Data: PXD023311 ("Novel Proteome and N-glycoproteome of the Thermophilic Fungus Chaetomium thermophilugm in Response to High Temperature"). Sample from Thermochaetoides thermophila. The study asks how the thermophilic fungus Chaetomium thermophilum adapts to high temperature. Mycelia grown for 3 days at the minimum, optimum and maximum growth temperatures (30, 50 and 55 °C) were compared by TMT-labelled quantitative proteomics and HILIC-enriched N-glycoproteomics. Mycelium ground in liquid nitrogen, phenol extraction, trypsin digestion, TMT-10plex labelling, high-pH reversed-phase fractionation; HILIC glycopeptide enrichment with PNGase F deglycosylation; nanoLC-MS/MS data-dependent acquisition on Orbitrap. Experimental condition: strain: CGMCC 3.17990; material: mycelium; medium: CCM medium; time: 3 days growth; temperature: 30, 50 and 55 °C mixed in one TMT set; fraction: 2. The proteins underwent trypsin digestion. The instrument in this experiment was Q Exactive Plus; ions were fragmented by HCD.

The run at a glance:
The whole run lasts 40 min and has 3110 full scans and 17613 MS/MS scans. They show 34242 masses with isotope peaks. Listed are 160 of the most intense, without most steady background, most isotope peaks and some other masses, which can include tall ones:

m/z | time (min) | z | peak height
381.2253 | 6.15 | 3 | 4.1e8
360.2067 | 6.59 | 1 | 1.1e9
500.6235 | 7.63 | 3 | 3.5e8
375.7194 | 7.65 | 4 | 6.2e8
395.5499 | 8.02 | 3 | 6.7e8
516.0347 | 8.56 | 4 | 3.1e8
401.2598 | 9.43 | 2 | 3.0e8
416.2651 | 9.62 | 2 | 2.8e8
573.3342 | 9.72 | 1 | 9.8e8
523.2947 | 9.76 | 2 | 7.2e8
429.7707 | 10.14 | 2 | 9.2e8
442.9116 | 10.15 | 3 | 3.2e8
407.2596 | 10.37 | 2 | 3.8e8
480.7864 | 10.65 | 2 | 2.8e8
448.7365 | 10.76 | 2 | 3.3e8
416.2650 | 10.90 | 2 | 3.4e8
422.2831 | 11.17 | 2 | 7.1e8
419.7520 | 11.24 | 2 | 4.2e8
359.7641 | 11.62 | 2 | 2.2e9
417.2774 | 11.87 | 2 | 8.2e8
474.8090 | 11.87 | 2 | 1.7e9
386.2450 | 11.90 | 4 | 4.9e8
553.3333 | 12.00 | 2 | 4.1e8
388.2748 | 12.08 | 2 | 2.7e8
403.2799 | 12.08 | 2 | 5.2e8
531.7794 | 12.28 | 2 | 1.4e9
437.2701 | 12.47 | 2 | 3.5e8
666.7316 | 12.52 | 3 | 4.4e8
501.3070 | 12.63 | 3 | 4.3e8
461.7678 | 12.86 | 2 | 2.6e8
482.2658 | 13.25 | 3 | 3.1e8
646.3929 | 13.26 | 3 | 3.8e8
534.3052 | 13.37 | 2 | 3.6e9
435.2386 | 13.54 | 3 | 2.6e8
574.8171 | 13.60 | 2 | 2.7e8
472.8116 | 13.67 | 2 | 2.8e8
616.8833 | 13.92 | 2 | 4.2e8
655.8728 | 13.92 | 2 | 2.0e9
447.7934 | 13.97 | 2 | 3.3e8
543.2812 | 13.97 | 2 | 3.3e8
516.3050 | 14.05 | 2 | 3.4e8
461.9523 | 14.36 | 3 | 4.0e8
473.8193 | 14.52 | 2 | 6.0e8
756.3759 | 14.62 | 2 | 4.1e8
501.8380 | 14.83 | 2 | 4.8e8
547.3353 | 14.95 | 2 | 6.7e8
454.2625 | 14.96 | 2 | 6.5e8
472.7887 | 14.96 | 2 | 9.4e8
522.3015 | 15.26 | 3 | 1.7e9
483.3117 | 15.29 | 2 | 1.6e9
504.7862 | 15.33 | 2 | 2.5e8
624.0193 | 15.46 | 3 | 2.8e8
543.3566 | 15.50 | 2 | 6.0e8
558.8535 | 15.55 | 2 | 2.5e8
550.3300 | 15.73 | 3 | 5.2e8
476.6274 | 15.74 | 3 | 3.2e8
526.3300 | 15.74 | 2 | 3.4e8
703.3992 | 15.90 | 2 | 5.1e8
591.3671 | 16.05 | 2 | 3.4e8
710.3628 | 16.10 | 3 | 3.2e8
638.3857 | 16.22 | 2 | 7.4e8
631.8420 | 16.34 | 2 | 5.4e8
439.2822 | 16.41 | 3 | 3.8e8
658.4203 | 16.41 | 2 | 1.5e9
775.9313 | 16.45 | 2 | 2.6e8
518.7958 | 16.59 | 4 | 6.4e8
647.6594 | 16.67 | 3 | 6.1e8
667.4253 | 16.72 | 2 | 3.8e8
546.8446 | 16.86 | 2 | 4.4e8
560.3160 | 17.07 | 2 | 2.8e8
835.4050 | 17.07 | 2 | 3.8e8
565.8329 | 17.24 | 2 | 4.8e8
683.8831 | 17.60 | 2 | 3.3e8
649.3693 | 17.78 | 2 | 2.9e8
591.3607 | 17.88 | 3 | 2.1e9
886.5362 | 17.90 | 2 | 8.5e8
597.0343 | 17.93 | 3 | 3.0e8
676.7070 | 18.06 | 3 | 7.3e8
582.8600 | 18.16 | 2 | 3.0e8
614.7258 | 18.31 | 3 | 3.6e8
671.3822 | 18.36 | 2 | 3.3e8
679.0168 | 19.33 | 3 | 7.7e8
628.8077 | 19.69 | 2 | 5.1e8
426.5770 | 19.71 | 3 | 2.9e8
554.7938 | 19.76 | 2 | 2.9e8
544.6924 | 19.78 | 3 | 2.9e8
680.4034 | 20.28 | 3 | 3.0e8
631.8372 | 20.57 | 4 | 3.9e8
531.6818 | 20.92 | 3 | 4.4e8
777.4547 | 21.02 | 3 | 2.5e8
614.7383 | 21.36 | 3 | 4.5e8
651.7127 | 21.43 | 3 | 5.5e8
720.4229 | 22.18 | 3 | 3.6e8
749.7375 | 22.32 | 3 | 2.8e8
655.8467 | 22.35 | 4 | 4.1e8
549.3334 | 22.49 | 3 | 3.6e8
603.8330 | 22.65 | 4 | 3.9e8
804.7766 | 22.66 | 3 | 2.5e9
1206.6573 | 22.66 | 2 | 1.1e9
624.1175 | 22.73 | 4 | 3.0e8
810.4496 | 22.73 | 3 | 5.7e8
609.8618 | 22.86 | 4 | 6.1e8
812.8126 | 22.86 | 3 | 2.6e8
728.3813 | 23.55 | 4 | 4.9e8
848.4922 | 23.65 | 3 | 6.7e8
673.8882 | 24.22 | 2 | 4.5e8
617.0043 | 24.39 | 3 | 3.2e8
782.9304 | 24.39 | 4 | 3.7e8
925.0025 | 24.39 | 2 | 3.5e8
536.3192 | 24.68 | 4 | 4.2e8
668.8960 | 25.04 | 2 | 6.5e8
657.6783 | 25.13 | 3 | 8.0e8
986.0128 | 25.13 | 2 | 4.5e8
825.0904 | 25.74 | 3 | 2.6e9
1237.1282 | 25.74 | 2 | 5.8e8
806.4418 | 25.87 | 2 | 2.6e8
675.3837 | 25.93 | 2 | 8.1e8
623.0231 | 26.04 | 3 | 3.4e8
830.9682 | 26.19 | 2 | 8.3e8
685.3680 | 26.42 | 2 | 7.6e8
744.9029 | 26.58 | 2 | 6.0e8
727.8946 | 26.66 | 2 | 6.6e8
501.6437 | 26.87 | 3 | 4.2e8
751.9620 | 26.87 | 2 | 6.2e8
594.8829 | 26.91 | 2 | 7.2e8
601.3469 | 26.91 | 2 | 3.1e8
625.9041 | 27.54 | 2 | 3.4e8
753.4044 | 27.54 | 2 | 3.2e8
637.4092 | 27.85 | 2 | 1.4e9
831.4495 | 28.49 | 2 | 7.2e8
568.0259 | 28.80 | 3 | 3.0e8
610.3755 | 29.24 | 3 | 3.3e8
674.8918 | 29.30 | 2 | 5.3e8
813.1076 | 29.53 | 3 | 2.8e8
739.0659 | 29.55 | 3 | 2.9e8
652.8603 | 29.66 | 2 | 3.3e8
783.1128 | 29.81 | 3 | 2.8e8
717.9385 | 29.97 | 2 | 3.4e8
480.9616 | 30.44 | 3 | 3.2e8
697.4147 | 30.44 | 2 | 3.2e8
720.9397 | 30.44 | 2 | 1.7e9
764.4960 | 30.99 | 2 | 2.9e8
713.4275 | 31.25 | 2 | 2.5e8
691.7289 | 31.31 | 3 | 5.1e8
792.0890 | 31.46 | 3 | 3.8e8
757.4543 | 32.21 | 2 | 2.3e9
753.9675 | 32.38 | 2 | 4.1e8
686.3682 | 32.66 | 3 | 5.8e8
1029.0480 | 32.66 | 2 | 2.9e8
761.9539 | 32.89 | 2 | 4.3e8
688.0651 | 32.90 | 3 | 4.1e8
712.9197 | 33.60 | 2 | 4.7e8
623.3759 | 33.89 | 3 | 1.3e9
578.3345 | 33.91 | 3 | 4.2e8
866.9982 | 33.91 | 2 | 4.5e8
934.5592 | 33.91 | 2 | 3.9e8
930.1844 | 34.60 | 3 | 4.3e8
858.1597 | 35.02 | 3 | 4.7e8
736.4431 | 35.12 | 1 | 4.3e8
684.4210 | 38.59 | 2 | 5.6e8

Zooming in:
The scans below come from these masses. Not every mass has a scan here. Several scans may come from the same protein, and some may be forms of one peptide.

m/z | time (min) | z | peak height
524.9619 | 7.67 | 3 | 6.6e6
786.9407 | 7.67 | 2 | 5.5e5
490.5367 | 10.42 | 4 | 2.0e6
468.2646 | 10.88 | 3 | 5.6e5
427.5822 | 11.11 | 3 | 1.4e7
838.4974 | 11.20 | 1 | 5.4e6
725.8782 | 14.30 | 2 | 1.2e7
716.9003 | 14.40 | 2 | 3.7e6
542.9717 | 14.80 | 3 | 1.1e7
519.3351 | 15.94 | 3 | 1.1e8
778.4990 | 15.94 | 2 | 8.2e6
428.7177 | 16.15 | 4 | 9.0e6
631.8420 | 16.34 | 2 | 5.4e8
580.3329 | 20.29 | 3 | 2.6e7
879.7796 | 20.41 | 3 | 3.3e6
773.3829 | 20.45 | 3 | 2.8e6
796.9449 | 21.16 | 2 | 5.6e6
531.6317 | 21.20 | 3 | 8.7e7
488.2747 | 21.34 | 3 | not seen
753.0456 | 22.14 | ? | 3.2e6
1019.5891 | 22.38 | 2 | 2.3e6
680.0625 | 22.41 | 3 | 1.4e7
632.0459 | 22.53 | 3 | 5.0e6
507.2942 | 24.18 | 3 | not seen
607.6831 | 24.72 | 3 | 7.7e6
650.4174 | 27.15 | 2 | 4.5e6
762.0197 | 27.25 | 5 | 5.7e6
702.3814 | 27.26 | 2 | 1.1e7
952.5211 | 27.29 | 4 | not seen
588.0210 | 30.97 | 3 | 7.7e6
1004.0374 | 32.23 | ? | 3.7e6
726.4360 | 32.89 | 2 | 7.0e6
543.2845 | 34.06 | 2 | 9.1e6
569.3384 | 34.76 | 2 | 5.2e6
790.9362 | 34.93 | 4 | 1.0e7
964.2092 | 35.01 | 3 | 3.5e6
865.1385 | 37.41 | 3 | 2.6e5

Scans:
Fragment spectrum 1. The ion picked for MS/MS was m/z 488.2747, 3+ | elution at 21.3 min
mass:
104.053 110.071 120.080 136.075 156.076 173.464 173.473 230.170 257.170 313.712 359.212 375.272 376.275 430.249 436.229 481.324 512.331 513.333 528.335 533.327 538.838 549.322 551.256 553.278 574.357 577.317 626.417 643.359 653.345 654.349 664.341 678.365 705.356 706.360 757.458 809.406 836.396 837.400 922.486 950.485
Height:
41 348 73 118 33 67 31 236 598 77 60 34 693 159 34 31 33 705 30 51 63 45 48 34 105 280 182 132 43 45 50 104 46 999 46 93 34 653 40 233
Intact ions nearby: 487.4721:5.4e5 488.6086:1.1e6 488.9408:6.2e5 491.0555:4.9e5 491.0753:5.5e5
Top hit: (tmt)-EAFEMLHK(tmt) (very strong, 99%)
Assignments: 104.053 imm(M) | 110.071 imm(H) | 120.080 imm(F) | 230.170 whole tag | 257.170 y2^2+ | 313.712 y3^2+ | 359.212 b1 | 376.275 y1 | 430.249 b2 | 513.333 y2 | 549.322 a3 | 577.317 b3 | 626.417 y3 | 678.365 a4 | 706.360 b4 | 757.458 y4 | 809.406 a5 | 837.400 b5 | 922.486 a6 | 950.485 b6

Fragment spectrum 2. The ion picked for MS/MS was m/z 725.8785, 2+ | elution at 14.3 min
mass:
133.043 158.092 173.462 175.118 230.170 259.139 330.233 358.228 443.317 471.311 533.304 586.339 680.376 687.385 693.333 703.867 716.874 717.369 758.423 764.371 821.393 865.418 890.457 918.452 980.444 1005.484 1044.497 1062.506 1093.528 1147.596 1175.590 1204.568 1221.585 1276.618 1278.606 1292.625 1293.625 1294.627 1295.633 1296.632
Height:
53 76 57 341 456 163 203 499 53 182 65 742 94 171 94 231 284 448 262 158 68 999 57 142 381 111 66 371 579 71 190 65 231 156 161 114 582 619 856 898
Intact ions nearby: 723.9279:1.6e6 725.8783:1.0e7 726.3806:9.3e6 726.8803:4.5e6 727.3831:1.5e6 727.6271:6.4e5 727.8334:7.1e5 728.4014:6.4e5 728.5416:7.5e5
Top hit: (tmt)-QLDTAC(cam)SGLTR (very strong, 99%)
Assignments: 133.043 imm(C(cam)) | 158.092 y1-17 | 175.118 y1 | 230.170 whole tag | 259.139 y2-17 | 330.233 a1 | 358.228 b1 | 443.317 a2 | 471.311 b2 | 533.304 y5 | 586.339 b3 | 687.385 b4 | 693.333 y6 | 716.874 precursor-18^2+ | 717.369 precursor-17^2+ | 758.423 b5 | 764.371 y7 | 865.418 y8 | 890.457 a6 | 918.452 b6 | 980.444 y9 | 1005.484 b7 | 1044.497 b8-18 | 1062.506 b8 | 1093.528 y10 | 1147.596 a9 | 1175.590 b9

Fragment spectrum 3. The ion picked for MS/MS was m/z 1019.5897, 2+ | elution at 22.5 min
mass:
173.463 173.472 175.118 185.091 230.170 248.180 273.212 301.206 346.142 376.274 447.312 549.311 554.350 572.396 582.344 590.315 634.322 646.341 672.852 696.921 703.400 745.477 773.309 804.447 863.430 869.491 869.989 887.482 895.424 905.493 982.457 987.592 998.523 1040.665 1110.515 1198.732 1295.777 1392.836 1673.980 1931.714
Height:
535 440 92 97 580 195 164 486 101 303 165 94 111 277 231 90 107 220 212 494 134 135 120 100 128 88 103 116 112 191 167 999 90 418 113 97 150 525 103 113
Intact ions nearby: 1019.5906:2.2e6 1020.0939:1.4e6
Top hit: (tmt)-APM(ox)TPPGTPVVNALAK(tmt) (very strong, 99%)
Assignments: 230.170 whole tag | 273.212 a1 | 301.206 b1 | 346.142 internal PM(ox)T | 376.274 y1 | 447.312 y2 | 582.344 b4-64 | 646.341 b4 | 696.921 y12^2+ | 745.477 y5 | 869.491 y15^2+ | 869.989 y15^2+ isotope | 987.592 precursor-64^2+ | 998.523 b8 | 1040.665 y8 | 1198.732 y10 | 1295.777 y11 | 1392.836 y12 | 1673.980 y15-64

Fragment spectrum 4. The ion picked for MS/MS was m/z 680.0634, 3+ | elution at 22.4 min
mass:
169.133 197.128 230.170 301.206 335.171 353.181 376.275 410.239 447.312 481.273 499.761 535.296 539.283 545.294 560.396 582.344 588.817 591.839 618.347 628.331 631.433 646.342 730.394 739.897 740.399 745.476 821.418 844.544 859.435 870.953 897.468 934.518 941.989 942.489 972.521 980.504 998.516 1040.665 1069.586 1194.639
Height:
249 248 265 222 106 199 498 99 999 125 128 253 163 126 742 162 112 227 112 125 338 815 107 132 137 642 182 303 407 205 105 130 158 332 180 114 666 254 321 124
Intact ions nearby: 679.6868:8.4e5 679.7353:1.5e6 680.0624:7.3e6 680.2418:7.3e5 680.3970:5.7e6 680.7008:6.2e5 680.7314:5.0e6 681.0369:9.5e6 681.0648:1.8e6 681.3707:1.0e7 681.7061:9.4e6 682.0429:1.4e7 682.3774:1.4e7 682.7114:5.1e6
The same neutral mass as scan 3, in a different charge state and at about the same time. The peaks in common include scan 3's b1, b4, b8, y1, y2, y5 and y8.
Top hit: (tmt)-APM(ox)TPPGTPVVNALAK(tmt) (very strong, 99%)
Assignments: 169.133 internal PV-28 | 197.128 internal PV | 230.170 whole tag | 301.206 b1 | 353.181 internal TPPG | 376.275 y1 | 410.239 internal PVVN | 447.312 y2 | 481.273 internal PVVNA | 545.294 b3 | 560.396 y3 | 582.344 b4-64 | 618.347 a4 | 628.331 b4-18 | 631.433 y4 | 646.342 b4 | 745.476 y5 | 844.544 y6 | 897.468 b7 | 934.518 b8-64 | 980.504 b8-18 | 998.516 b8 | 1040.665 y8 | 1194.639 b10

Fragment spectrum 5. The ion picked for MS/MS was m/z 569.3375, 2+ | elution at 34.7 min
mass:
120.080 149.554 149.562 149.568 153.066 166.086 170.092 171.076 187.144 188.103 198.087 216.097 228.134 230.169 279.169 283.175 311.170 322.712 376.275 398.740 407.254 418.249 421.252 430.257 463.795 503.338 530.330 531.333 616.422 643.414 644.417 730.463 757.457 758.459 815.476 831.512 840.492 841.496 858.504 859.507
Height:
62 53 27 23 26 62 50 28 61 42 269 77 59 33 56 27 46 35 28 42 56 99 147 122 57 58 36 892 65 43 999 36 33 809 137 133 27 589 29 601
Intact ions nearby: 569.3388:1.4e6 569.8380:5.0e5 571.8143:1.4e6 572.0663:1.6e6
Top hit: (tmt)-STLINTIF (very strong, 99%)
Assignments: 120.080 imm(F) | 166.086 y1 | 188.103 internal NT-28 | 198.087 internal NT-18 | 216.097 internal NT | 228.134 internal IN | 230.169 whole tag | 279.169 y2 | 418.249 b2 | 503.338 a3 | 531.333 b3 | 616.422 a4 | 644.417 b4 | 730.463 a5 | 758.459 b5 | 831.512 a6 | 841.496 b6-18 | 859.507 b6

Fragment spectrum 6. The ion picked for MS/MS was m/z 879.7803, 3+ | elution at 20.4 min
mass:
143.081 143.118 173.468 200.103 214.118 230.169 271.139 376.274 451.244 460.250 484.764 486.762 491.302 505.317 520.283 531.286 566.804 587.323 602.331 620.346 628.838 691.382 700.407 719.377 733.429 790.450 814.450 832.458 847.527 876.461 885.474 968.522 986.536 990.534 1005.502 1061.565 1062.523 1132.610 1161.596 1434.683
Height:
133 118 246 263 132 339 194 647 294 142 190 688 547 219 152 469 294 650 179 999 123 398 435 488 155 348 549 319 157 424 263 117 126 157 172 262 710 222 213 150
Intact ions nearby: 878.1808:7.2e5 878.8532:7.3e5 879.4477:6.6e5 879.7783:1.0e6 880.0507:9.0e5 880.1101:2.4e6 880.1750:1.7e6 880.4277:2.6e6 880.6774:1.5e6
Top hit: (tmt)-STDSVISAAAAGSEVGEGQGEEK(tmt) (very strong, 99%)
Assignments: 200.103 internal AAG | 214.118 internal AAA | 230.169 whole tag | 271.139 internal AAAG | 376.274 y1 | 505.317 y2 | 691.382 y4 | 719.377 b5 | 814.450 b6-18 | 832.458 b6 | 876.461 y6 | 990.534 b8 | 1005.502 y7 | 1061.565 b9 | 1062.523 y8 | 1132.610 b10 | 1161.596 y9 | 1434.683 y12

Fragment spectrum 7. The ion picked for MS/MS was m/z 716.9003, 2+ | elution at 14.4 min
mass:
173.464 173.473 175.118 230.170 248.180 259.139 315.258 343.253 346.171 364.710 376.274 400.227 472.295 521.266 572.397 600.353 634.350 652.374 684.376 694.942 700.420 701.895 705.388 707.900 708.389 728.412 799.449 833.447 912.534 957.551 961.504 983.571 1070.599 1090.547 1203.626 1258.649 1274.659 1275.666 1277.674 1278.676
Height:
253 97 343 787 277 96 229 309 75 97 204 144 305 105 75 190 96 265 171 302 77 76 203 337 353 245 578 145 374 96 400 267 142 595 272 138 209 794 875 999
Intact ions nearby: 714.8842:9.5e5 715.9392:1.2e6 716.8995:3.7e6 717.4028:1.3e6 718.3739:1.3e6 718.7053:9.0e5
Top hit: (tmt)-LEQQAIASSTR (very strong, 99%)
Assignments: 175.118 y1 | 230.170 whole tag | 259.139 y2-17 | 315.258 a1 | 343.253 b1 | 346.171 y3-17 | 472.295 b2 | 521.266 y5 | 600.353 b3 | 634.350 y6 | 700.420 a4 | 705.388 y7 | 707.900 precursor-18^2+ | 708.389 precursor-17^2+ | 728.412 b4 | 799.449 b5 | 833.447 y8 | 912.534 b6 | 961.504 y9 | 983.571 b7 | 1070.599 b8 | 1090.547 y10

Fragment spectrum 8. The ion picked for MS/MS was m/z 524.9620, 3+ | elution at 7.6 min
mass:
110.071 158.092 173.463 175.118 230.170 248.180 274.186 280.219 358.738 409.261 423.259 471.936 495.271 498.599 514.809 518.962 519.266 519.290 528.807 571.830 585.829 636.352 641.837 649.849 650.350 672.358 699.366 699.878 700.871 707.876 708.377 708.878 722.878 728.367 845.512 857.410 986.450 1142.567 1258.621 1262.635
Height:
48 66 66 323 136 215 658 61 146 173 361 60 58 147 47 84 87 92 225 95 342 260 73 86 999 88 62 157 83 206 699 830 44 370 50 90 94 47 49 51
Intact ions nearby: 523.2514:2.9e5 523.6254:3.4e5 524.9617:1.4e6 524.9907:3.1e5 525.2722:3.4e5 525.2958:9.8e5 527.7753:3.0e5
Top hit: (tmt)-K(tmt)EEPNNEVR (very strong, 99%)
Assignments: 158.092 y1-17 | 175.118 y1 | 230.170 whole tag | 274.186 y2 | 358.738 b2^2+ | 423.259 b3^2+ | 518.962 precursor-18^3+ | 519.290 precursor-17^3+ | 528.807 b5^2+ | 585.829 b6^2+ | 641.837 b7-17^2+ | 650.350 b7^2+ | 699.878 b8^2+ | 728.367 y6 | 845.512 b3 | 857.410 y7 | 986.450 y8

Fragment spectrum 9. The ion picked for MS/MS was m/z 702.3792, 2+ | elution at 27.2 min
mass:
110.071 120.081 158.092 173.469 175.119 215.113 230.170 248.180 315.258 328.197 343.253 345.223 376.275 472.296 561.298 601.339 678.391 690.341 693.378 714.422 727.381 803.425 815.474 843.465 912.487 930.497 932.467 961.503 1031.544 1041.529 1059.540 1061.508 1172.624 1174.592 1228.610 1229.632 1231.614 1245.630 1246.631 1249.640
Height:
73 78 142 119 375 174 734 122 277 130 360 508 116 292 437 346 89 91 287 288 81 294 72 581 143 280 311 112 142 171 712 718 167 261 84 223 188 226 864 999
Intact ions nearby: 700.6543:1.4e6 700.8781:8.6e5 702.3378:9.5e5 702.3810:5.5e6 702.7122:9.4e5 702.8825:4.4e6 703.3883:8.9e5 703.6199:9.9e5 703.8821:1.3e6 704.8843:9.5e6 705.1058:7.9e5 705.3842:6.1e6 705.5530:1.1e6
Top hit: (tmt)-IEELESELGR (very strong, 99%)
Assignments: 158.092 y1-17 | 175.119 y1 | 215.113 y2-17 | 230.170 whole tag | 315.258 a1 | 328.197 y3-17 | 343.253 b1 | 345.223 y3 | 472.296 b2 | 561.298 y5 | 601.339 b3 | 690.341 y6 | 693.378 precursor-18^2+ | 714.422 b4 | 803.425 y7 | 815.474 a5 | 843.465 b5 | 912.487 b6-18 | 930.497 b6 | 932.467 y8 | 1031.544 a7 | 1041.529 b7-18 | 1059.540 b7 | 1061.508 y9 | 1172.624 b8

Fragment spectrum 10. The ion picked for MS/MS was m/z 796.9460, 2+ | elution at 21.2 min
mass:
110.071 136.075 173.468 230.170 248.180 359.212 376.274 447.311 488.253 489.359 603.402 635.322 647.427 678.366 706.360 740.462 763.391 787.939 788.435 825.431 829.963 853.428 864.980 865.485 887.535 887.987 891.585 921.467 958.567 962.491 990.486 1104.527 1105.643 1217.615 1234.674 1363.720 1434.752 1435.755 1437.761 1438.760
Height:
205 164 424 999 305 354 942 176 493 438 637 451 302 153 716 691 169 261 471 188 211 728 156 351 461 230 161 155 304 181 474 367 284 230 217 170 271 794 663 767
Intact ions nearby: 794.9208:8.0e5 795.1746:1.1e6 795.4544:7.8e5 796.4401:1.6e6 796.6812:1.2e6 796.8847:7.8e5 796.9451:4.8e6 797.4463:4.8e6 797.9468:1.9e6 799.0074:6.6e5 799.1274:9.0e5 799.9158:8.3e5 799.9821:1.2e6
Top hit: (tmt)-EEFAFHNLK(tmt) (very strong, 99%)
Assignments: 110.071 imm(H) | 230.170 whole tag | 359.212 b1 | 376.274 y1 | 488.253 b2 | 489.359 y2 | 603.402 y3 | 635.322 b3 | 678.366 a4 | 706.360 b4 | 740.462 y4 | 787.939 precursor-18^2+ | 788.435 precursor-17^2+ | 825.431 a5 | 853.428 b5 | 887.535 y5 | 958.567 y6 | 962.491 a6 | 990.486 b6 | 1104.527 b7 | 1105.643 y7 | 1217.615 b8 | 1234.674 y8

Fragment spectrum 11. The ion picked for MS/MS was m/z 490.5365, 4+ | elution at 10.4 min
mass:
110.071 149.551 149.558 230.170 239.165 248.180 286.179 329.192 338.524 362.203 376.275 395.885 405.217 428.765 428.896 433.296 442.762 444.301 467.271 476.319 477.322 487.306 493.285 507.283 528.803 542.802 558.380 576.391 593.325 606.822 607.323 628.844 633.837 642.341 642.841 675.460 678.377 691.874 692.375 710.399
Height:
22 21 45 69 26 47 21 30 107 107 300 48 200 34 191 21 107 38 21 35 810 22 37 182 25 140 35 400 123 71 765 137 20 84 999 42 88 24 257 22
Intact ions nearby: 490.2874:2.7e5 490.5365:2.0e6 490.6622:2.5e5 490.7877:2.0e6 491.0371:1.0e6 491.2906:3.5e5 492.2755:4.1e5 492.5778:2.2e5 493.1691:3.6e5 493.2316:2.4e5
Top hit: (tmt)-K(tmt)C(cam)HEAEAVVTK(tmt) (very strong, 99%)
Assignments: 110.071 imm(H) | 230.170 whole tag | 239.165 y2^2+ | 338.524 b4^3+ | 362.203 b5^3+ | 376.275 y1 | 405.217 b6^3+ | 428.896 b7^3+ | 442.762 b3^2+ | 477.322 y2 | 507.283 b4^2+ | 542.802 b5^2+ | 558.380 y3-18 | 576.391 y3 | 607.323 b6^2+ | 633.837 b7-18^2+ | 642.841 b7^2+ | 675.460 y4 | 692.375 b8^2+

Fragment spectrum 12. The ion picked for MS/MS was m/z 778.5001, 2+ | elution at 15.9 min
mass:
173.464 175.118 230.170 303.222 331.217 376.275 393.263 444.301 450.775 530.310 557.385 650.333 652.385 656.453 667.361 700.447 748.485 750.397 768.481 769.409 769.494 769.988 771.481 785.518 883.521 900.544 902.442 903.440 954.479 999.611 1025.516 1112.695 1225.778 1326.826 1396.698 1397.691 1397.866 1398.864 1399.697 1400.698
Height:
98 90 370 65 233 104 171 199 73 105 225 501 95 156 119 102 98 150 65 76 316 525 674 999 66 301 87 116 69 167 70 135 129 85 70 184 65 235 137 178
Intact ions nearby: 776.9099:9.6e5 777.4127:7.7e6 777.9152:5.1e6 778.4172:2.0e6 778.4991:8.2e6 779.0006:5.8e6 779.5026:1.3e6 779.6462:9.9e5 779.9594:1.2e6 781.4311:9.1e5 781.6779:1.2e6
Top hit: (tmt)-TIIVN(deam)GK(tmt)PVR (very strong, 99%)
Assignments: 175.118 y1 | 230.170 whole tag | 303.222 a1 | 331.217 b1 | 393.263 y5^2+ | 444.301 b2 | 450.775 y6^2+ | 530.310 internal N(deam)GK(tmt) | 557.385 b3 | 656.453 b4 | 769.494 precursor-18^2+ | 769.988 precursor-17^2+ | 771.481 b5 | 785.518 y5 | 883.521 y6-17 | 900.544 y6 | 999.611 y7 | 1112.695 y8 | 1225.778 y9

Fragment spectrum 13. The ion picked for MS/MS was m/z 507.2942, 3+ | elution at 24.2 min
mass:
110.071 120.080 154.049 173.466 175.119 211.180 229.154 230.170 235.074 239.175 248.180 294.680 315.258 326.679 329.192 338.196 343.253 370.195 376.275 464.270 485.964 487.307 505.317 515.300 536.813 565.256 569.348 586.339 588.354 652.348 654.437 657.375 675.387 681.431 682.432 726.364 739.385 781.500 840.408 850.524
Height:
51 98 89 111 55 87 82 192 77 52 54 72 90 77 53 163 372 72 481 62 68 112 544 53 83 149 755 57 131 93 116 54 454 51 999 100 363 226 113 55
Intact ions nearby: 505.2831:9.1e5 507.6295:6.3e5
Top hit: (tmt)-IPELVSM(ox)EK(tmt) (strong, 90%)
Assignments: 230.170 whole tag | 235.074 internal SM(ox) | 294.680 y3-64^2+ | 315.258 a1 | 326.679 y3^2+ | 338.196 y4-64^2+ | 343.253 b1 | 370.195 y4^2+ | 376.275 y1 | 485.964 precursor-64^3+ | 487.307 y2-18 | 505.317 y2 | 569.348 b3 | 588.354 y3-64 | 652.348 y3 | 654.437 a4 | 675.387 y4-64 | 682.432 b4 | 739.385 y4 | 781.500 b5 | 850.524 b6-18

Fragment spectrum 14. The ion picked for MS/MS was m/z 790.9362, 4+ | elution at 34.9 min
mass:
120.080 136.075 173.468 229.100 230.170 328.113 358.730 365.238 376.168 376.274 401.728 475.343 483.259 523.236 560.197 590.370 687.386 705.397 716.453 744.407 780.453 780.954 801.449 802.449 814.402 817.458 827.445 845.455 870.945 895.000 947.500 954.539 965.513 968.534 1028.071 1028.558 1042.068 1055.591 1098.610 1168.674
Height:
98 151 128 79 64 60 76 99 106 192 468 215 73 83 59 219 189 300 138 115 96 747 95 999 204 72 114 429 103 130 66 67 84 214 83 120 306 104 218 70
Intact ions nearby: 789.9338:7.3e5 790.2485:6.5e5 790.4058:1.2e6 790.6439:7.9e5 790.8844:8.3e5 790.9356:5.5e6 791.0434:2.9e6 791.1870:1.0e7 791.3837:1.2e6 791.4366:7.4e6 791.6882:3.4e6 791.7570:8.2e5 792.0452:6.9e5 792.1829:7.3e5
Top hit: not identified

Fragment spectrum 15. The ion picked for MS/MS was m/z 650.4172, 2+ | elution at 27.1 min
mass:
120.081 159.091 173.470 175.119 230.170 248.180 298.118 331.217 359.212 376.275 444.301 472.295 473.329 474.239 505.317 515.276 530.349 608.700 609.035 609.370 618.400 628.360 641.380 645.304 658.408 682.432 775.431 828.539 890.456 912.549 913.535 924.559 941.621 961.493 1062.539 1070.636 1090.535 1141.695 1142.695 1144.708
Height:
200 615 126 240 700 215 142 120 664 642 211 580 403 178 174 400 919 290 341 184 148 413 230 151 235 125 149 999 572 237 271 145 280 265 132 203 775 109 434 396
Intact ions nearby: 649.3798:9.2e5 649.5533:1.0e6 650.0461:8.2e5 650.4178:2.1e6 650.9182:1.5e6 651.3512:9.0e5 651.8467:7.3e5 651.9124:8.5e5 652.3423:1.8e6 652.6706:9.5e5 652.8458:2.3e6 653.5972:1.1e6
Top hit: (tmt)-ELPLLEK(tmt) (very strong, 98%)
Assignments: 230.170 whole tag | 331.217 a1 | 359.212 b1 | 376.275 y1 | 444.301 a2 | 472.295 b2 | 505.317 y2 | 618.400 y3 | 682.432 b4 | 828.539 y5 | 924.559 b6 | 941.621 y6

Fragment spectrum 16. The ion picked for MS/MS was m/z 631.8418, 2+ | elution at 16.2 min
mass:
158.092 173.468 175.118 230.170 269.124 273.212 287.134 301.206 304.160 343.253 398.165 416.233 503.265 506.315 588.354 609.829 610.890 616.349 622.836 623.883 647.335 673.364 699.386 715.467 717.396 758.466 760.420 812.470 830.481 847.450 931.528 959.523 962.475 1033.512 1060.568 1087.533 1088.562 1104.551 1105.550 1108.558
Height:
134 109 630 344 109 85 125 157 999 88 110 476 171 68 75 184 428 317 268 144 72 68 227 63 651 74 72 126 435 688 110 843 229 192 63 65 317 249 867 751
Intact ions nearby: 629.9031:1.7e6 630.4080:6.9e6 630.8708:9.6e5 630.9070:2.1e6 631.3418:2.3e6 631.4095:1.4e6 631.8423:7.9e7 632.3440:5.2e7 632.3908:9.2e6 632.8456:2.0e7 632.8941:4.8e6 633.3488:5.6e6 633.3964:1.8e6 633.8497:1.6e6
Top hit: (tmt)-ADSLTLEER (very strong, 99%)
Assignments: 158.092 y1-17 | 175.118 y1 | 230.170 whole tag | 273.212 a1 | 287.134 y2-17 | 301.206 b1 | 304.160 y2 | 416.233 b2 | 503.265 b3 | 588.354 a4 | 616.349 b4 | 622.836 precursor-18^2+ | 647.335 y5 | 699.386 b5-18 | 717.396 b5 | 760.420 y6 | 812.470 b6-18 | 830.481 b6 | 847.450 y7 | 931.528 a7 | 959.523 b7 | 962.475 y8 | 1060.568 a8 | 1088.562 b8

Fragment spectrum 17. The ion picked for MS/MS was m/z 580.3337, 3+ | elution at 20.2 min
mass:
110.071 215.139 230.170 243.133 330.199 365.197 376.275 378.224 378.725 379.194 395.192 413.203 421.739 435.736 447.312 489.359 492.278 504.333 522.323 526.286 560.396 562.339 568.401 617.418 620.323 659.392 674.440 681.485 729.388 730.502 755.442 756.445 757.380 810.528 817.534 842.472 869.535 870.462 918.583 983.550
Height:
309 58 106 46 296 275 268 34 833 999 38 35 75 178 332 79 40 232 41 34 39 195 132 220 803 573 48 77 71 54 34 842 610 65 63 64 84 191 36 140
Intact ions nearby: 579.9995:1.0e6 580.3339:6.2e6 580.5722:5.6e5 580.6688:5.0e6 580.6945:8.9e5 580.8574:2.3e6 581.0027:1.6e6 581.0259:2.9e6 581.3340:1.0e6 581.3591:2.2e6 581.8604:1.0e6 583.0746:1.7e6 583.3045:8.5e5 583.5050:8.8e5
Top hit: (tmt)-AFGDHILPPDAK(tmt) (very strong, 99%)
Assignments: 110.071 imm(H) | 230.170 whole tag | 330.199 y4^2+ | 376.275 y1 | 378.725 y5^2+ | 379.194 b5^2+ | 435.736 b6^2+ | 447.312 y2 | 492.278 b7^2+ | 562.339 y3 | 620.323 b4 | 659.392 y4 | 729.388 a5 | 756.445 y5 | 757.380 b5 | 842.472 a6 | 869.535 y6 | 870.462 b6 | 983.550 b7

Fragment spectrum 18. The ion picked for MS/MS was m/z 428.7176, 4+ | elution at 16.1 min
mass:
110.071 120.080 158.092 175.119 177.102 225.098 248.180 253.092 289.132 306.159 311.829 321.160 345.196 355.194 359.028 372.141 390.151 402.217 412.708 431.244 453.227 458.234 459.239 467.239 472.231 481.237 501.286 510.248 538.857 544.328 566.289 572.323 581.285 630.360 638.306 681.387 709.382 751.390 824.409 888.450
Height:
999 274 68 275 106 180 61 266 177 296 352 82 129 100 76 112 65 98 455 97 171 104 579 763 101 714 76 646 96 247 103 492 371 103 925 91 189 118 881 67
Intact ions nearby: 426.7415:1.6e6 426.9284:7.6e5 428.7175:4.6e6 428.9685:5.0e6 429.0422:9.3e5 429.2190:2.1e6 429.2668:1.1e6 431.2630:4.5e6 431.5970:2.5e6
Top hit: (tmt)-DGGLHDHLGAGFMR (very strong, 99%)
Assignments: 110.071 imm(H) | 120.080 imm(F) | 158.092 y1-17 | 175.119 y1 | 225.098 internal HD-28 | 253.092 internal HD | 289.132 y2-17 | 306.159 y2 | 321.160 b7^3+ | 345.196 b1 | 355.194 b5^2+ | 390.151 internal HDH | 402.217 b2 | 412.708 b6^2+ | 431.244 a3 | 453.227 y3 | 459.239 b3 | 472.231 b7-18^2+ | 481.237 b7^2+ | 510.248 y4 | 544.328 a4 | 566.289 b9^2+ | 572.323 b4 | 581.285 y5 | 638.306 y6 | 681.387 a5 | 709.382 b5 | 751.390 y7 | 824.409 b6 | 888.450 y8

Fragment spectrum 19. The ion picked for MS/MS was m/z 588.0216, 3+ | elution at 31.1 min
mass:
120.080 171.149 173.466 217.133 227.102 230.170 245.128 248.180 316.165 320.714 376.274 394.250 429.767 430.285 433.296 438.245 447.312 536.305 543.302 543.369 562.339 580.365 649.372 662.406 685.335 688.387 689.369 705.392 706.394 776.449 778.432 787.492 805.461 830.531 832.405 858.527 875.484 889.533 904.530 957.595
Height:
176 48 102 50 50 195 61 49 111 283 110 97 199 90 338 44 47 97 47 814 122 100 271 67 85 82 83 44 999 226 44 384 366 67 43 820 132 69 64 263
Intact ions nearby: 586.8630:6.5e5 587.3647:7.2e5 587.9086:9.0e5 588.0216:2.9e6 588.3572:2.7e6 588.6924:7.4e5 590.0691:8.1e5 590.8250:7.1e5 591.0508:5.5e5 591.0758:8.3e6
Top hit: (tmt)-SLIPFAVVGSE(cam)K(tmt) (strong, 90%)
Assignments: 120.080 imm(F) | 217.133 internal PF-28 | 230.170 whole tag | 245.128 internal PF | 316.165 internal PFA | 376.274 y1 | 430.285 b2 | 543.369 b3 | 562.339 y2 | 649.372 y3 | 688.387 y4-18 | 689.369 y4-17 | 706.394 y4 | 787.492 b5 | 805.461 y5 | 830.531 a6 | 858.527 b6 | 904.530 y6 | 957.595 b7

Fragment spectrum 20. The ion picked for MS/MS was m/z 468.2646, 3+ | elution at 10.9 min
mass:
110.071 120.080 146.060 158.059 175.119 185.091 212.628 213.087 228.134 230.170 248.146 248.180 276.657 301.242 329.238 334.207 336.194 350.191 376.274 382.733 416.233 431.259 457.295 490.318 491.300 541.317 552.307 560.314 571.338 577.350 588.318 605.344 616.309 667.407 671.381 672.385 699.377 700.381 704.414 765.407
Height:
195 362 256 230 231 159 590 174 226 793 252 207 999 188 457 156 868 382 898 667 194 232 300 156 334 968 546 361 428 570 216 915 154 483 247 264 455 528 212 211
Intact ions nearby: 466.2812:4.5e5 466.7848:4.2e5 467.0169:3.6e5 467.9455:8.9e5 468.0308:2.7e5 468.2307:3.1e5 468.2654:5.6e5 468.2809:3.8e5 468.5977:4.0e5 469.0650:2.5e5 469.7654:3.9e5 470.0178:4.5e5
Top hit: (tmt)-H(cam)AGFVNDK(tmt) (strong, 90%)
Assignments: 110.071 imm(H) | 120.080 imm(F) | 212.628 b1^2+ | 230.170 whole tag | 248.146 b2^2+ | 276.657 b3^2+ | 350.191 b4^2+ | 376.274 y1 | 491.300 y2 | 552.307 b3 | 588.318 y3-17 | 605.344 y3 | 671.381 a4 | 699.377 b4 | 704.414 y4

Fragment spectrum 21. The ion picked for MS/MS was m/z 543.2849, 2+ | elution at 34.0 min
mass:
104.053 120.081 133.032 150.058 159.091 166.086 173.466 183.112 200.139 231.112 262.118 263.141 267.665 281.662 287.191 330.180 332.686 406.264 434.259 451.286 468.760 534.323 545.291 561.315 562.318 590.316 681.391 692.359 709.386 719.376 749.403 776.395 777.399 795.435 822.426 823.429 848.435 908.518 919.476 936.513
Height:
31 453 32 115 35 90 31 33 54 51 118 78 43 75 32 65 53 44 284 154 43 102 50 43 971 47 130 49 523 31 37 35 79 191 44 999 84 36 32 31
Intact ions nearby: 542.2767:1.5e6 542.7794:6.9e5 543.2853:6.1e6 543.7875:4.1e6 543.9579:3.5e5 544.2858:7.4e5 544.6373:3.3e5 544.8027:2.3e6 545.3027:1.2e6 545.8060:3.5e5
Top hit: (tmt)-GFQFNIM (very strong, 99%)
Assignments: 104.053 imm(M) | 120.081 imm(F) | 150.058 y1 | 262.118 internal FN | 263.141 y2 | 287.191 b1 | 406.264 a2 | 434.259 b2 | 534.323 a3 | 545.291 b3-17 | 562.318 b3 | 681.391 a4 | 692.359 b4-17 | 709.386 b4 | 795.435 a5 | 823.429 b5 | 908.518 a6 | 936.513 b6

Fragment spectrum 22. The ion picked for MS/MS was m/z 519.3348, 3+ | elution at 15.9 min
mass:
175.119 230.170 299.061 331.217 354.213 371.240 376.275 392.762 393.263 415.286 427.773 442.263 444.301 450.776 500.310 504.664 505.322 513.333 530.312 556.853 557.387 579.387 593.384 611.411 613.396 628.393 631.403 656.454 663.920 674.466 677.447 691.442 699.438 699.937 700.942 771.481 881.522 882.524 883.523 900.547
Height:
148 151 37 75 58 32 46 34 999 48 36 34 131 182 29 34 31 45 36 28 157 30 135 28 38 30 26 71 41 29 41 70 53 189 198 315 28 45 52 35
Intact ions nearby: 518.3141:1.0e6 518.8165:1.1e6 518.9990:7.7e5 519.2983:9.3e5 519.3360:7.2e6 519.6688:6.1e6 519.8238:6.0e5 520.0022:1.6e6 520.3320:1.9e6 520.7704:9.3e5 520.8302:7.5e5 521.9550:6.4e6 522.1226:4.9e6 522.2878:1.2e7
Same neutral mass as scan 12, at another charge and at about the same time. The peaks in common include that scan's b2, b3, b4, b5, y1, y5^2+, y6 and y6^2+.
Top hit: (tmt)-TIIVN(deam)GK(tmt)PVR (very strong, 99%)
Assignments: 175.119 y1 | 230.170 whole tag | 331.217 b1 | 354.213 y3-17 | 371.240 y3 | 393.263 y5^2+ | 415.286 internal GK(tmt) | 442.263 y6-17^2+ | 444.301 b2 | 450.776 y6^2+ | 500.310 y7^2+ | 513.333 precursor-18^3+ | 530.312 internal N(deam)GK(tmt) | 556.853 y8^2+ | 557.387 b3 | 593.384 b7^2+ | 611.411 internal GK(tmt)PV | 613.396 y9^2+ | 656.454 b4 | 691.442 b9^2+ | 771.481 b5 | 883.523 y6-17 | 900.547 y6

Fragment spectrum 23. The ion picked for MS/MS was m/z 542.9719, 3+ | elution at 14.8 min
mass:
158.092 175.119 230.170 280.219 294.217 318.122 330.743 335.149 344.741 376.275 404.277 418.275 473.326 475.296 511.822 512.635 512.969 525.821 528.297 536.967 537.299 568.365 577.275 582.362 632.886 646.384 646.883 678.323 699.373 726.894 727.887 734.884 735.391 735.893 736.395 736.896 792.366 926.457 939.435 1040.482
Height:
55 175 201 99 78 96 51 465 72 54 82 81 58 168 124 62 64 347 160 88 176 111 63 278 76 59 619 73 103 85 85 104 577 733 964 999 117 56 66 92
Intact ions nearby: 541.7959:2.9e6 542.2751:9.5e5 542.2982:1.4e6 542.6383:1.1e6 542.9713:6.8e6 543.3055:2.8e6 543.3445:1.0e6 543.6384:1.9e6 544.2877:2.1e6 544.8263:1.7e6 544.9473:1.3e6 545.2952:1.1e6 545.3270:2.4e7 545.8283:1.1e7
Top hit: (tmt)-K(tmt)TFNTLEC(cam)R (very strong, 99%)
Assignments: 158.092 y1-17 | 175.119 y1 | 230.170 whole tag | 294.217 b1^2+ | 318.122 y2-17 | 335.149 y2 | 344.741 b2^2+ | 418.275 b3^2+ | 475.296 b4^2+ | 525.821 b5^2+ | 536.967 precursor-18^3+ | 537.299 precursor-17^3+ | 577.275 y4 | 582.362 b6^2+ | 646.883 b7^2+ | 678.323 y5 | 726.894 b8^2+ | 792.366 y6 | 939.435 y7 | 1040.482 y8

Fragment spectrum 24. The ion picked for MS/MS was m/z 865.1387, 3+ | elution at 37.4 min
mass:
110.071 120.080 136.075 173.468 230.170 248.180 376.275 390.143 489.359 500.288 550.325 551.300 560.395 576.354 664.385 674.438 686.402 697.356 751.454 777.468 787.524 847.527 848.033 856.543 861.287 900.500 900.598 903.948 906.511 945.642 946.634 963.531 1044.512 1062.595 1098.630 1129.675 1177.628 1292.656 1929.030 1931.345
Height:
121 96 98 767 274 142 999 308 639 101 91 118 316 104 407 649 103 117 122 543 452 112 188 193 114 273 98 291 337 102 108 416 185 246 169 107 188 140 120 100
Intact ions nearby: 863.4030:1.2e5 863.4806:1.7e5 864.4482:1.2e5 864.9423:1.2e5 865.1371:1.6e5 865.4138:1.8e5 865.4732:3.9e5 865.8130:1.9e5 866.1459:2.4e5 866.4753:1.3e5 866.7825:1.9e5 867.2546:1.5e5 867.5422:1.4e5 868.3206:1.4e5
Top hit: (tmt)-YASIIEGVN(deam)DTADNLLNAIK(tmt) (very strong, 99%)
Assignments: 136.075 imm(Y) | 230.170 whole tag | 376.275 y1 | 489.359 y2 | 551.300 b3 | 560.395 y3 | 664.385 b4 | 674.438 y4 | 777.468 b5 | 787.524 y5 | 900.598 y6 | 906.511 b6 | 963.531 b7 | 1062.595 b8 | 1129.675 y8 | 1177.628 b9 | 1292.656 b10

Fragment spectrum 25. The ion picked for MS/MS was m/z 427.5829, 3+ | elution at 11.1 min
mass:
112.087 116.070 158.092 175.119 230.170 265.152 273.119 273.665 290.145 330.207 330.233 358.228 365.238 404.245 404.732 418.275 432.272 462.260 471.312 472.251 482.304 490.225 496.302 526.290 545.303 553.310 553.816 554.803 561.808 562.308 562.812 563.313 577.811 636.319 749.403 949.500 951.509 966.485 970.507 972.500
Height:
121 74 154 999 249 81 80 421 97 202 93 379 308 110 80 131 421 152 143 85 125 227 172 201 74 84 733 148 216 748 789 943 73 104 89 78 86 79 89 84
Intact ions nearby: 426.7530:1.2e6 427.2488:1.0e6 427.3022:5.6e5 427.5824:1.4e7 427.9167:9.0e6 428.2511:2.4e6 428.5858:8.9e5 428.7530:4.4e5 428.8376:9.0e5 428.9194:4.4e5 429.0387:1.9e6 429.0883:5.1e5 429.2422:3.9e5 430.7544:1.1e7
Top hit: (tmt)-QIQHRVDR (weak, 60%)
Assignments: 112.087 imm(R-17) | 158.092 y1-17 | 175.119 y1 | 230.170 whole tag | 273.119 y2-17 | 290.145 y2 | 330.233 a1 | 358.228 b1 | 462.260 y7^2+ | 471.312 b2 | 496.302 b6^2+ | 545.303 b7-17^2+ | 553.816 b7^2+

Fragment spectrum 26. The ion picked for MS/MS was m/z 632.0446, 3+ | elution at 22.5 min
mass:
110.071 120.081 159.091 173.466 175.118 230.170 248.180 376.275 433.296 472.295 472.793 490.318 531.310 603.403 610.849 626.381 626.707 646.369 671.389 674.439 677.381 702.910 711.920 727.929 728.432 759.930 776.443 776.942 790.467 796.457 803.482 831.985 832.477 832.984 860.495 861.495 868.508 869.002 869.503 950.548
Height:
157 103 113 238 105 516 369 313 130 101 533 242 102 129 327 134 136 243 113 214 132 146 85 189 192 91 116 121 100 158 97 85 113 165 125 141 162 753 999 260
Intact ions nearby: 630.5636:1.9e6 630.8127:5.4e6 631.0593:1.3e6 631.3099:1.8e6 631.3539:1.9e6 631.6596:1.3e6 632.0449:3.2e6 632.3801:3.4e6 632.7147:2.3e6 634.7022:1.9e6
Top hit: (tmt)-LEK(tmt)DFEAINK(tmt) (very strong, 99%)
Assignments: 120.081 imm(F) | 230.170 whole tag | 376.275 y1 | 472.295 b2 | 472.793 b4^2+ | 490.318 y2 | 603.403 y3 | 610.849 b6^2+ | 646.369 b7^2+ | 674.439 y4 | 702.910 b8^2+ | 711.920 y8^2+ | 759.930 b9^2+ | 776.443 y9^2+ | 776.942 y9^2+ isotope | 803.482 y5 | 950.548 y6

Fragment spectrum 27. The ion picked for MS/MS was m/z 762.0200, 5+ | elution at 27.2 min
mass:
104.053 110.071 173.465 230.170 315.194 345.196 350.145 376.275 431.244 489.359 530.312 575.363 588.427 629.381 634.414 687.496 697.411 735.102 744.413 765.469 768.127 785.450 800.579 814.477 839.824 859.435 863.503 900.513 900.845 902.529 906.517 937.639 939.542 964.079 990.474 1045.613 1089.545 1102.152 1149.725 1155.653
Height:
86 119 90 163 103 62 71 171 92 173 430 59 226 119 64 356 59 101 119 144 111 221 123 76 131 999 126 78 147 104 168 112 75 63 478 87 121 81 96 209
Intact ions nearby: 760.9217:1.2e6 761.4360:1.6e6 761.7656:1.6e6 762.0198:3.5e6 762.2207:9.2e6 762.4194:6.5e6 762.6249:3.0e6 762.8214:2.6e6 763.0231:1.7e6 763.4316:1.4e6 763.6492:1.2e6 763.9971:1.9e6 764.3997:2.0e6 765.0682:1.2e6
Top hit: (tmt)-SNVVDDMVEANTVLYK(tmt)PGEHPDHIVVIK(tmt) (very strong, 99%)
Assignments: 104.053 imm(M) | 110.071 imm(H) | 230.170 whole tag | 350.145 internal HPD | 376.275 y1 | 431.244 b2 | 489.359 y2 | 530.312 b3 | 575.363 y8^2+ | 588.427 y3 | 629.381 b4 | 634.414 internal LYK(tmt) | 687.496 y4 | 697.411 y14^3+ | 735.102 y15^3+ | 744.413 b5 | 768.127 y16^3+ | 785.450 y12^2+ | 800.579 y5 | 839.824 y18^3+ | 859.435 b6 | 863.503 y19^3+ | 906.517 y20^3+ | 937.639 y6 | 939.542 y21^3+ | 964.079 y13^2+ | 990.474 b7 | 1045.613 y14^2+ | 1089.545 b8 | 1102.152 y15^2+ | 1149.725 y8

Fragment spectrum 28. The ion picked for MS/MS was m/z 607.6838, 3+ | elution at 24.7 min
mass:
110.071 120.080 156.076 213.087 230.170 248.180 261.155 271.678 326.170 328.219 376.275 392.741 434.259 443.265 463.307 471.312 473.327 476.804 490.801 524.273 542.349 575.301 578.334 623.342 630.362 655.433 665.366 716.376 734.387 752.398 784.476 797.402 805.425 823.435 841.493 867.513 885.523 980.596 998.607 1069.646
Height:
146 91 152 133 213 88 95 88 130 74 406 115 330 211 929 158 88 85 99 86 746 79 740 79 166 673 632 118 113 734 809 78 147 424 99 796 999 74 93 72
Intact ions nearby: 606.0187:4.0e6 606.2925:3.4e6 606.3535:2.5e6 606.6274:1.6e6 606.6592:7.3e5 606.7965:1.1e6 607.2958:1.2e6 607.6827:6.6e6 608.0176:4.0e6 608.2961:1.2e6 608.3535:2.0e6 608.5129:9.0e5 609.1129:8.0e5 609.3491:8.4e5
Top hit: (tmt)-QLALETLASSN(deam)SK(tmt) (very strong, 99%)
Assignments: 230.170 whole tag | 376.275 y1 | 463.307 y2 | 471.312 b2 | 542.349 b3 | 578.334 y3 | 655.433 b4 | 665.366 y4 | 734.387 y5-18 | 752.398 y5 | 784.476 b5 | 805.425 y6-18 | 823.435 y6 | 867.513 b6-18 | 885.523 b6 | 980.596 b7-18 | 998.607 b7 | 1069.646 b8

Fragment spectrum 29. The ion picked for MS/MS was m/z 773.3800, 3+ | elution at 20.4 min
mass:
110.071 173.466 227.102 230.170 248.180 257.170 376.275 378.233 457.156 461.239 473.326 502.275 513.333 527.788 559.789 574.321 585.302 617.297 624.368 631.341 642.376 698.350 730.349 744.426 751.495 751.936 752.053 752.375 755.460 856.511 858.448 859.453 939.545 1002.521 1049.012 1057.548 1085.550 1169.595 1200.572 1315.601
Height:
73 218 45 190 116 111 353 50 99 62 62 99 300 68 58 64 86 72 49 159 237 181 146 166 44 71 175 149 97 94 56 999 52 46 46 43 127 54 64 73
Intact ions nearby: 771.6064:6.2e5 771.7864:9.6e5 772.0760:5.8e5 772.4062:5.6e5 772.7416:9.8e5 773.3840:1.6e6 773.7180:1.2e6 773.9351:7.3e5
Top hit: (tmt)-AC(cam)LGLDPEN(deam)DM(ox)TLEHK(tmt) (very strong, 99%)
Assignments: 110.071 imm(H) | 227.102 internal PE | 230.170 whole tag | 257.170 y2^2+ | 376.275 y1 | 378.233 y4^2+ | 457.156 internal DPEN(deam) | 461.239 b2 | 502.275 y6^2+ | 513.333 y2 | 527.788 y7-64^2+ | 559.789 y7^2+ | 574.321 b3 | 585.302 y8-64^2+ | 617.297 y8^2+ | 624.368 y3-18 | 631.341 b4 | 642.376 y3 | 698.350 y10-64^2+ | 730.349 y10^2+ | 744.426 b5 | 752.053 precursor-64^3+ | 755.460 y4 | 856.511 y5 | 859.453 b6 | 939.545 y6-64 | 1057.548 a8 | 1085.550 b8 | 1169.595 y8-64 | 1200.572 b9 | 1315.601 b10

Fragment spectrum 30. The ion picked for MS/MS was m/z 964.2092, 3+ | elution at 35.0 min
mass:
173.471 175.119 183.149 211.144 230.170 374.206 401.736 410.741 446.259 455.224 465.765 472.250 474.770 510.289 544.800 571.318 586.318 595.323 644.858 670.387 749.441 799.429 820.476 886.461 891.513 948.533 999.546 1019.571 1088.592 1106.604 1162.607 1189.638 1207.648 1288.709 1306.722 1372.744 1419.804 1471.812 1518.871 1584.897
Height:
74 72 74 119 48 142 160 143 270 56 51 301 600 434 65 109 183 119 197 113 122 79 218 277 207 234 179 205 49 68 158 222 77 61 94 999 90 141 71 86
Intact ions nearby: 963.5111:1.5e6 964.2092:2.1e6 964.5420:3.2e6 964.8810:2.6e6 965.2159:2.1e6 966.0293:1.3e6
Top hit: (tmt)-FLTGTAAGASTVIVPLYISEVVPAER (very strong, 99%)
Assignments: 175.119 y1 | 183.149 internal PL-28 | 211.144 internal PL | 230.170 whole tag | 374.206 internal PLY | 455.224 y4-17 | 472.250 y4 | 571.318 y5 | 670.387 y6 | 749.441 b5 | 799.429 y7 | 820.476 b6 | 886.461 y8 | 891.513 b7 | 948.533 b8 | 999.546 y9 | 1019.571 b9 | 1088.592 b10-18 | 1106.604 b10 | 1162.607 y10 | 1189.638 b11-18 | 1207.648 b11 | 1288.709 b12-18 | 1306.722 b12 | 1372.744 y12 | 1419.804 b13 | 1471.812 y13 | 1518.871 b14 | 1584.897 y14

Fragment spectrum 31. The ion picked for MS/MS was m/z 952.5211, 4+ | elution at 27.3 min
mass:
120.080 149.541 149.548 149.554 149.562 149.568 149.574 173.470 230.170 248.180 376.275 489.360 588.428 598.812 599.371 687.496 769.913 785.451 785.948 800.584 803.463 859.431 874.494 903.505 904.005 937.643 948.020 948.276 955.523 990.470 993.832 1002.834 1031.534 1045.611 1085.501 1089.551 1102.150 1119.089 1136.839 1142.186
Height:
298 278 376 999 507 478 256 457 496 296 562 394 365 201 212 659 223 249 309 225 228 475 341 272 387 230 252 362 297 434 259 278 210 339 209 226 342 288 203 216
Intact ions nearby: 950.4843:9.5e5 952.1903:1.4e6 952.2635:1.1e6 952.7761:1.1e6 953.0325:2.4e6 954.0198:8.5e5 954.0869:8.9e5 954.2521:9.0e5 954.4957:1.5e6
Top hit: (tmt)-SNVVDDMVEANTVLYK(tmt)PGEHPDHIVVIK(tmt) at M+1 (moderate, 75%) or (tmt)-SNVVDDMVEAN(deam)TVLYK(tmt)PGEHPDHIVVIK(tmt) (very weak, 15%)
Assignments (best match): 230.170 whole tag | 376.275 y1 | 489.360 y2 | 588.428 y3 | 687.496 y4 | 785.451 y12^2+ | 785.948 y12^2+ isotope | 800.584 y5 | 859.431 b6 | 937.643 y6 | 948.020 precursor-17^4+ | 948.276 precursor-17^4+ isotope | 990.470 b7 | 1002.834 b23^3+ | 1045.611 y14^2+ | 1089.551 b8 | 1102.150 y15^2+ | 1119.089 b16^2+

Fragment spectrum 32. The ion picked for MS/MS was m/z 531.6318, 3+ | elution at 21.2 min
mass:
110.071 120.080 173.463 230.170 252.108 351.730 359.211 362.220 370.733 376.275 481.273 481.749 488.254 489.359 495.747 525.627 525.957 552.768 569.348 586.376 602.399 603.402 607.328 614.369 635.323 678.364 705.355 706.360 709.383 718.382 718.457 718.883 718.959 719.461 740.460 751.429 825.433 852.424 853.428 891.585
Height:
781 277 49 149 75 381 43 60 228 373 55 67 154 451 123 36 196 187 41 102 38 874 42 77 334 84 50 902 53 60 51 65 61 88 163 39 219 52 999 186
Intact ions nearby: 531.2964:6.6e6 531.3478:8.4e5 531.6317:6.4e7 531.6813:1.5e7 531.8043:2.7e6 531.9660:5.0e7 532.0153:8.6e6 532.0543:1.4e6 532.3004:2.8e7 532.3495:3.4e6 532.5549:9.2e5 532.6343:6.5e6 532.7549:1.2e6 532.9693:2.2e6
The same neutral mass as scan 10, at another charge and at about the same time. Shared peaks include that scan's b2, b3, b4, b5, y1, y2, y3 and y4.
Top hit: (tmt)-EEFAFHNLK(tmt) (very strong, 99%)
Assignments: 110.071 imm(H) | 120.080 imm(F) | 230.170 whole tag | 252.108 internal HN | 359.211 b1 | 362.220 y4-17^2+ | 370.733 y4^2+ | 376.275 y1 | 488.254 b2 | 489.359 y2 | 495.747 b6^2+ | 525.627 precursor-18^3+ | 525.957 precursor-17^3+ | 552.768 b7^2+ | 586.376 y3-17 | 603.402 y3 | 607.328 a3 | 635.323 b3 | 678.364 a4 | 706.360 b4 | 740.460 y4 | 825.433 a5 | 853.428 b5

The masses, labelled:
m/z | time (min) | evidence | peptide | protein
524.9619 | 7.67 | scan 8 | (tmt)-K(tmt)EEPNNEVR | Importin-95 (G0S143)
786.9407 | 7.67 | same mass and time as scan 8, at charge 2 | (tmt)-K(tmt)EEPNNEVR | Importin-95 (G0S143)
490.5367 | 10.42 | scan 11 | (tmt)-K(tmt)C(cam)HEAEAVVTK(tmt) | E3 ubiquitin protein ligase (G0S619)
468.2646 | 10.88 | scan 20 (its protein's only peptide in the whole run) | (tmt)-H(cam)AGFVNDK(tmt) | Putative 60S ribosomal protein (G0SHJ6) (rests on one peptide)
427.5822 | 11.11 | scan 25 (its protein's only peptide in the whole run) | (tmt)-QIQHRVDR (uncertain) | SWIM-type domain-containing protein (G0SC80), if the peptide is right (rests on one peptide)
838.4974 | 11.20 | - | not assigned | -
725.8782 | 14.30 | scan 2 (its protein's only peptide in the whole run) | (tmt)-QLDTAC(cam)SGLTR | MGM1 (rests on one peptide)
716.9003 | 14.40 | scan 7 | (tmt)-LEQQAIASSTR | E3 ubiquitin protein ligase (G0S619)
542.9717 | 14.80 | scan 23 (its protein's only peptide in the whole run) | (tmt)-K(tmt)TFNTLEC(cam)R | SH3b domain-containing protein (G0SG36) (rests on one peptide)
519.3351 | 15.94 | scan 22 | (tmt)-TIIVN(deam)GK(tmt)PVR | Putative GTP binding protein (G0RZ49)
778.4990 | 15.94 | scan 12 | (tmt)-TIIVN(deam)GK(tmt)PVR | Putative GTP binding protein (G0RZ49)
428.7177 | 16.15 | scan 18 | (tmt)-DGGLHDHLGAGFMR | Spermatogenesis-associated protein 20-like TRX domain-containing protein (G0S0R5)
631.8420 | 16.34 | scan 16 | (tmt)-ADSLTLEER | Putative GTP binding protein (G0RZ49)
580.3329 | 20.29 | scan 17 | (tmt)-AFGDHILPPDAK(tmt) | 37S ribosomal protein S35, mitochondrial (G0S0V6)
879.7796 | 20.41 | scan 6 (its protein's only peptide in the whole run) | (tmt)-STDSVISAAAAGSEVGEGQGEEK(tmt) | Cytokinesis protein sepa-like protein (G0S7H4) (rests on one peptide)
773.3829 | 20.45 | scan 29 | (tmt)-AC(cam)LGLDPEN(deam)DM(ox)TLEHK(tmt) | inositol-3-phosphate synthase (G0SDP4)
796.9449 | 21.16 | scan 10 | (tmt)-EEFAFHNLK(tmt) | Putative GTP binding protein (G0RZ49)
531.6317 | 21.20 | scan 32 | (tmt)-EEFAFHNLK(tmt) | Putative GTP binding protein (G0RZ49)
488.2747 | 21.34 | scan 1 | (tmt)-EAFEMLHK(tmt) | Spermatogenesis-associated protein 20-like TRX domain-containing protein (G0S0R5)
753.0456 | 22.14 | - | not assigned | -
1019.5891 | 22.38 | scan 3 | (tmt)-APM(ox)TPPGTPVVNALAK(tmt) | inositol-3-phosphate synthase (G0SDP4)
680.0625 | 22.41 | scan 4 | (tmt)-APM(ox)TPPGTPVVNALAK(tmt) | inositol-3-phosphate synthase (G0SDP4)
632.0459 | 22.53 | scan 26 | (tmt)-LEK(tmt)DFEAINK(tmt) | E3 ubiquitin protein ligase (G0S619)
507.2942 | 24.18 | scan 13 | (tmt)-IPELVSM(ox)EK(tmt) | 37S ribosomal protein S35, mitochondrial (G0S0V6)
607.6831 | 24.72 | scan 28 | (tmt)-QLALETLASSN(deam)SK(tmt) | Importin-95 (G0S143)
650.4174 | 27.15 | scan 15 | (tmt)-ELPLLEK(tmt) | E3 ubiquitin protein ligase (G0S619)
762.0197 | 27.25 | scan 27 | (tmt)-SNVVDDMVEANTVLYK(tmt)PGEHPDHIVVIK(tmt) | inositol-3-phosphate synthase (G0SDP4)
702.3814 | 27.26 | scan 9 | (tmt)-IEELESELGR | E3 ubiquitin protein ligase (G0S619)
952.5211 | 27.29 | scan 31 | (tmt)-SNVVDDMVEANTVLYK(tmt)PGEHPDHIVVIK(tmt) at M+1 (uncertain) | inositol-3-phosphate synthase (G0SDP4)
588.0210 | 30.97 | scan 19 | (tmt)-SLIPFAVVGSE(cam)K(tmt) | Putative GTP binding protein (G0RZ49)
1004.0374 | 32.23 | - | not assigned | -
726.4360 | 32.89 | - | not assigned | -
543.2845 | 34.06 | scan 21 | (tmt)-GFQFNIM | Putative GTP binding protein (G0RZ49)
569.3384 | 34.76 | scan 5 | (tmt)-STLINTIF | Putative GTP binding protein (G0RZ49)
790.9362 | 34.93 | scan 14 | not assigned | -
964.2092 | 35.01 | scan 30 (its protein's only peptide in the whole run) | (tmt)-FLTGTAAGASTVIVPLYISEVVPAER | Transporter-like protein (G0SAD5) (rests on one peptide)
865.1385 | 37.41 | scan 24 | (tmt)-YASIIEGVN(deam)DTADNLLNAIK(tmt) | inositol-3-phosphate synthase (G0SDP4)

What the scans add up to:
- Scans 1 and 18: 2 peptides of Spermatogenesis-associated protein 20-like TRX domain-containing protein (CTHT_0010970, G0S0R5, Chaetomium thermophilum). These scans cover residues 209-216 and 317-330 of its 785 residues.
- Scans 3, 4, 24, 27, 29 and 31: 4 peptides of inositol-3-phosphate synthase (CTHT_0052500, G0SDP4, Chaetomium thermophilum). These scans cover residues 272-291, 396-423, 509-524 and 535-550 of its 552 residues.
- Scans 5, 10, 12, 16, 19, 21, 22 and 32: 6 peptides of Putative GTP binding protein (CTHT_0001700, G0RZ49, Chaetomium thermophilum). These scans cover residues 32-38, 48-55, 182-190, 199-207 and 229-250 of its 343 residues.
- Scans 7, 9, 11, 15 and 26: 5 peptides of E3 ubiquitin protein ligase (CTHT_0025710, G0S619, Chaetomium thermophilum). These scans cover residues 219-229, 253-263, 409-418 and 446-462 of its 701 residues.
- Scans 8 and 28: 2 peptides of Importin-95 (CTHT_0012280, G0S143, Chaetomium thermophilum). These scans cover residues 98-110 and 190-198 of its 877 residues.
- Scans 13 and 17: 2 peptides of 37S ribosomal protein S35, mitochondrial (CTHT_0011390, G0S0V6, Chaetomium thermophilum). These scans cover residues 244-255 and 258-266 of its 360 residues.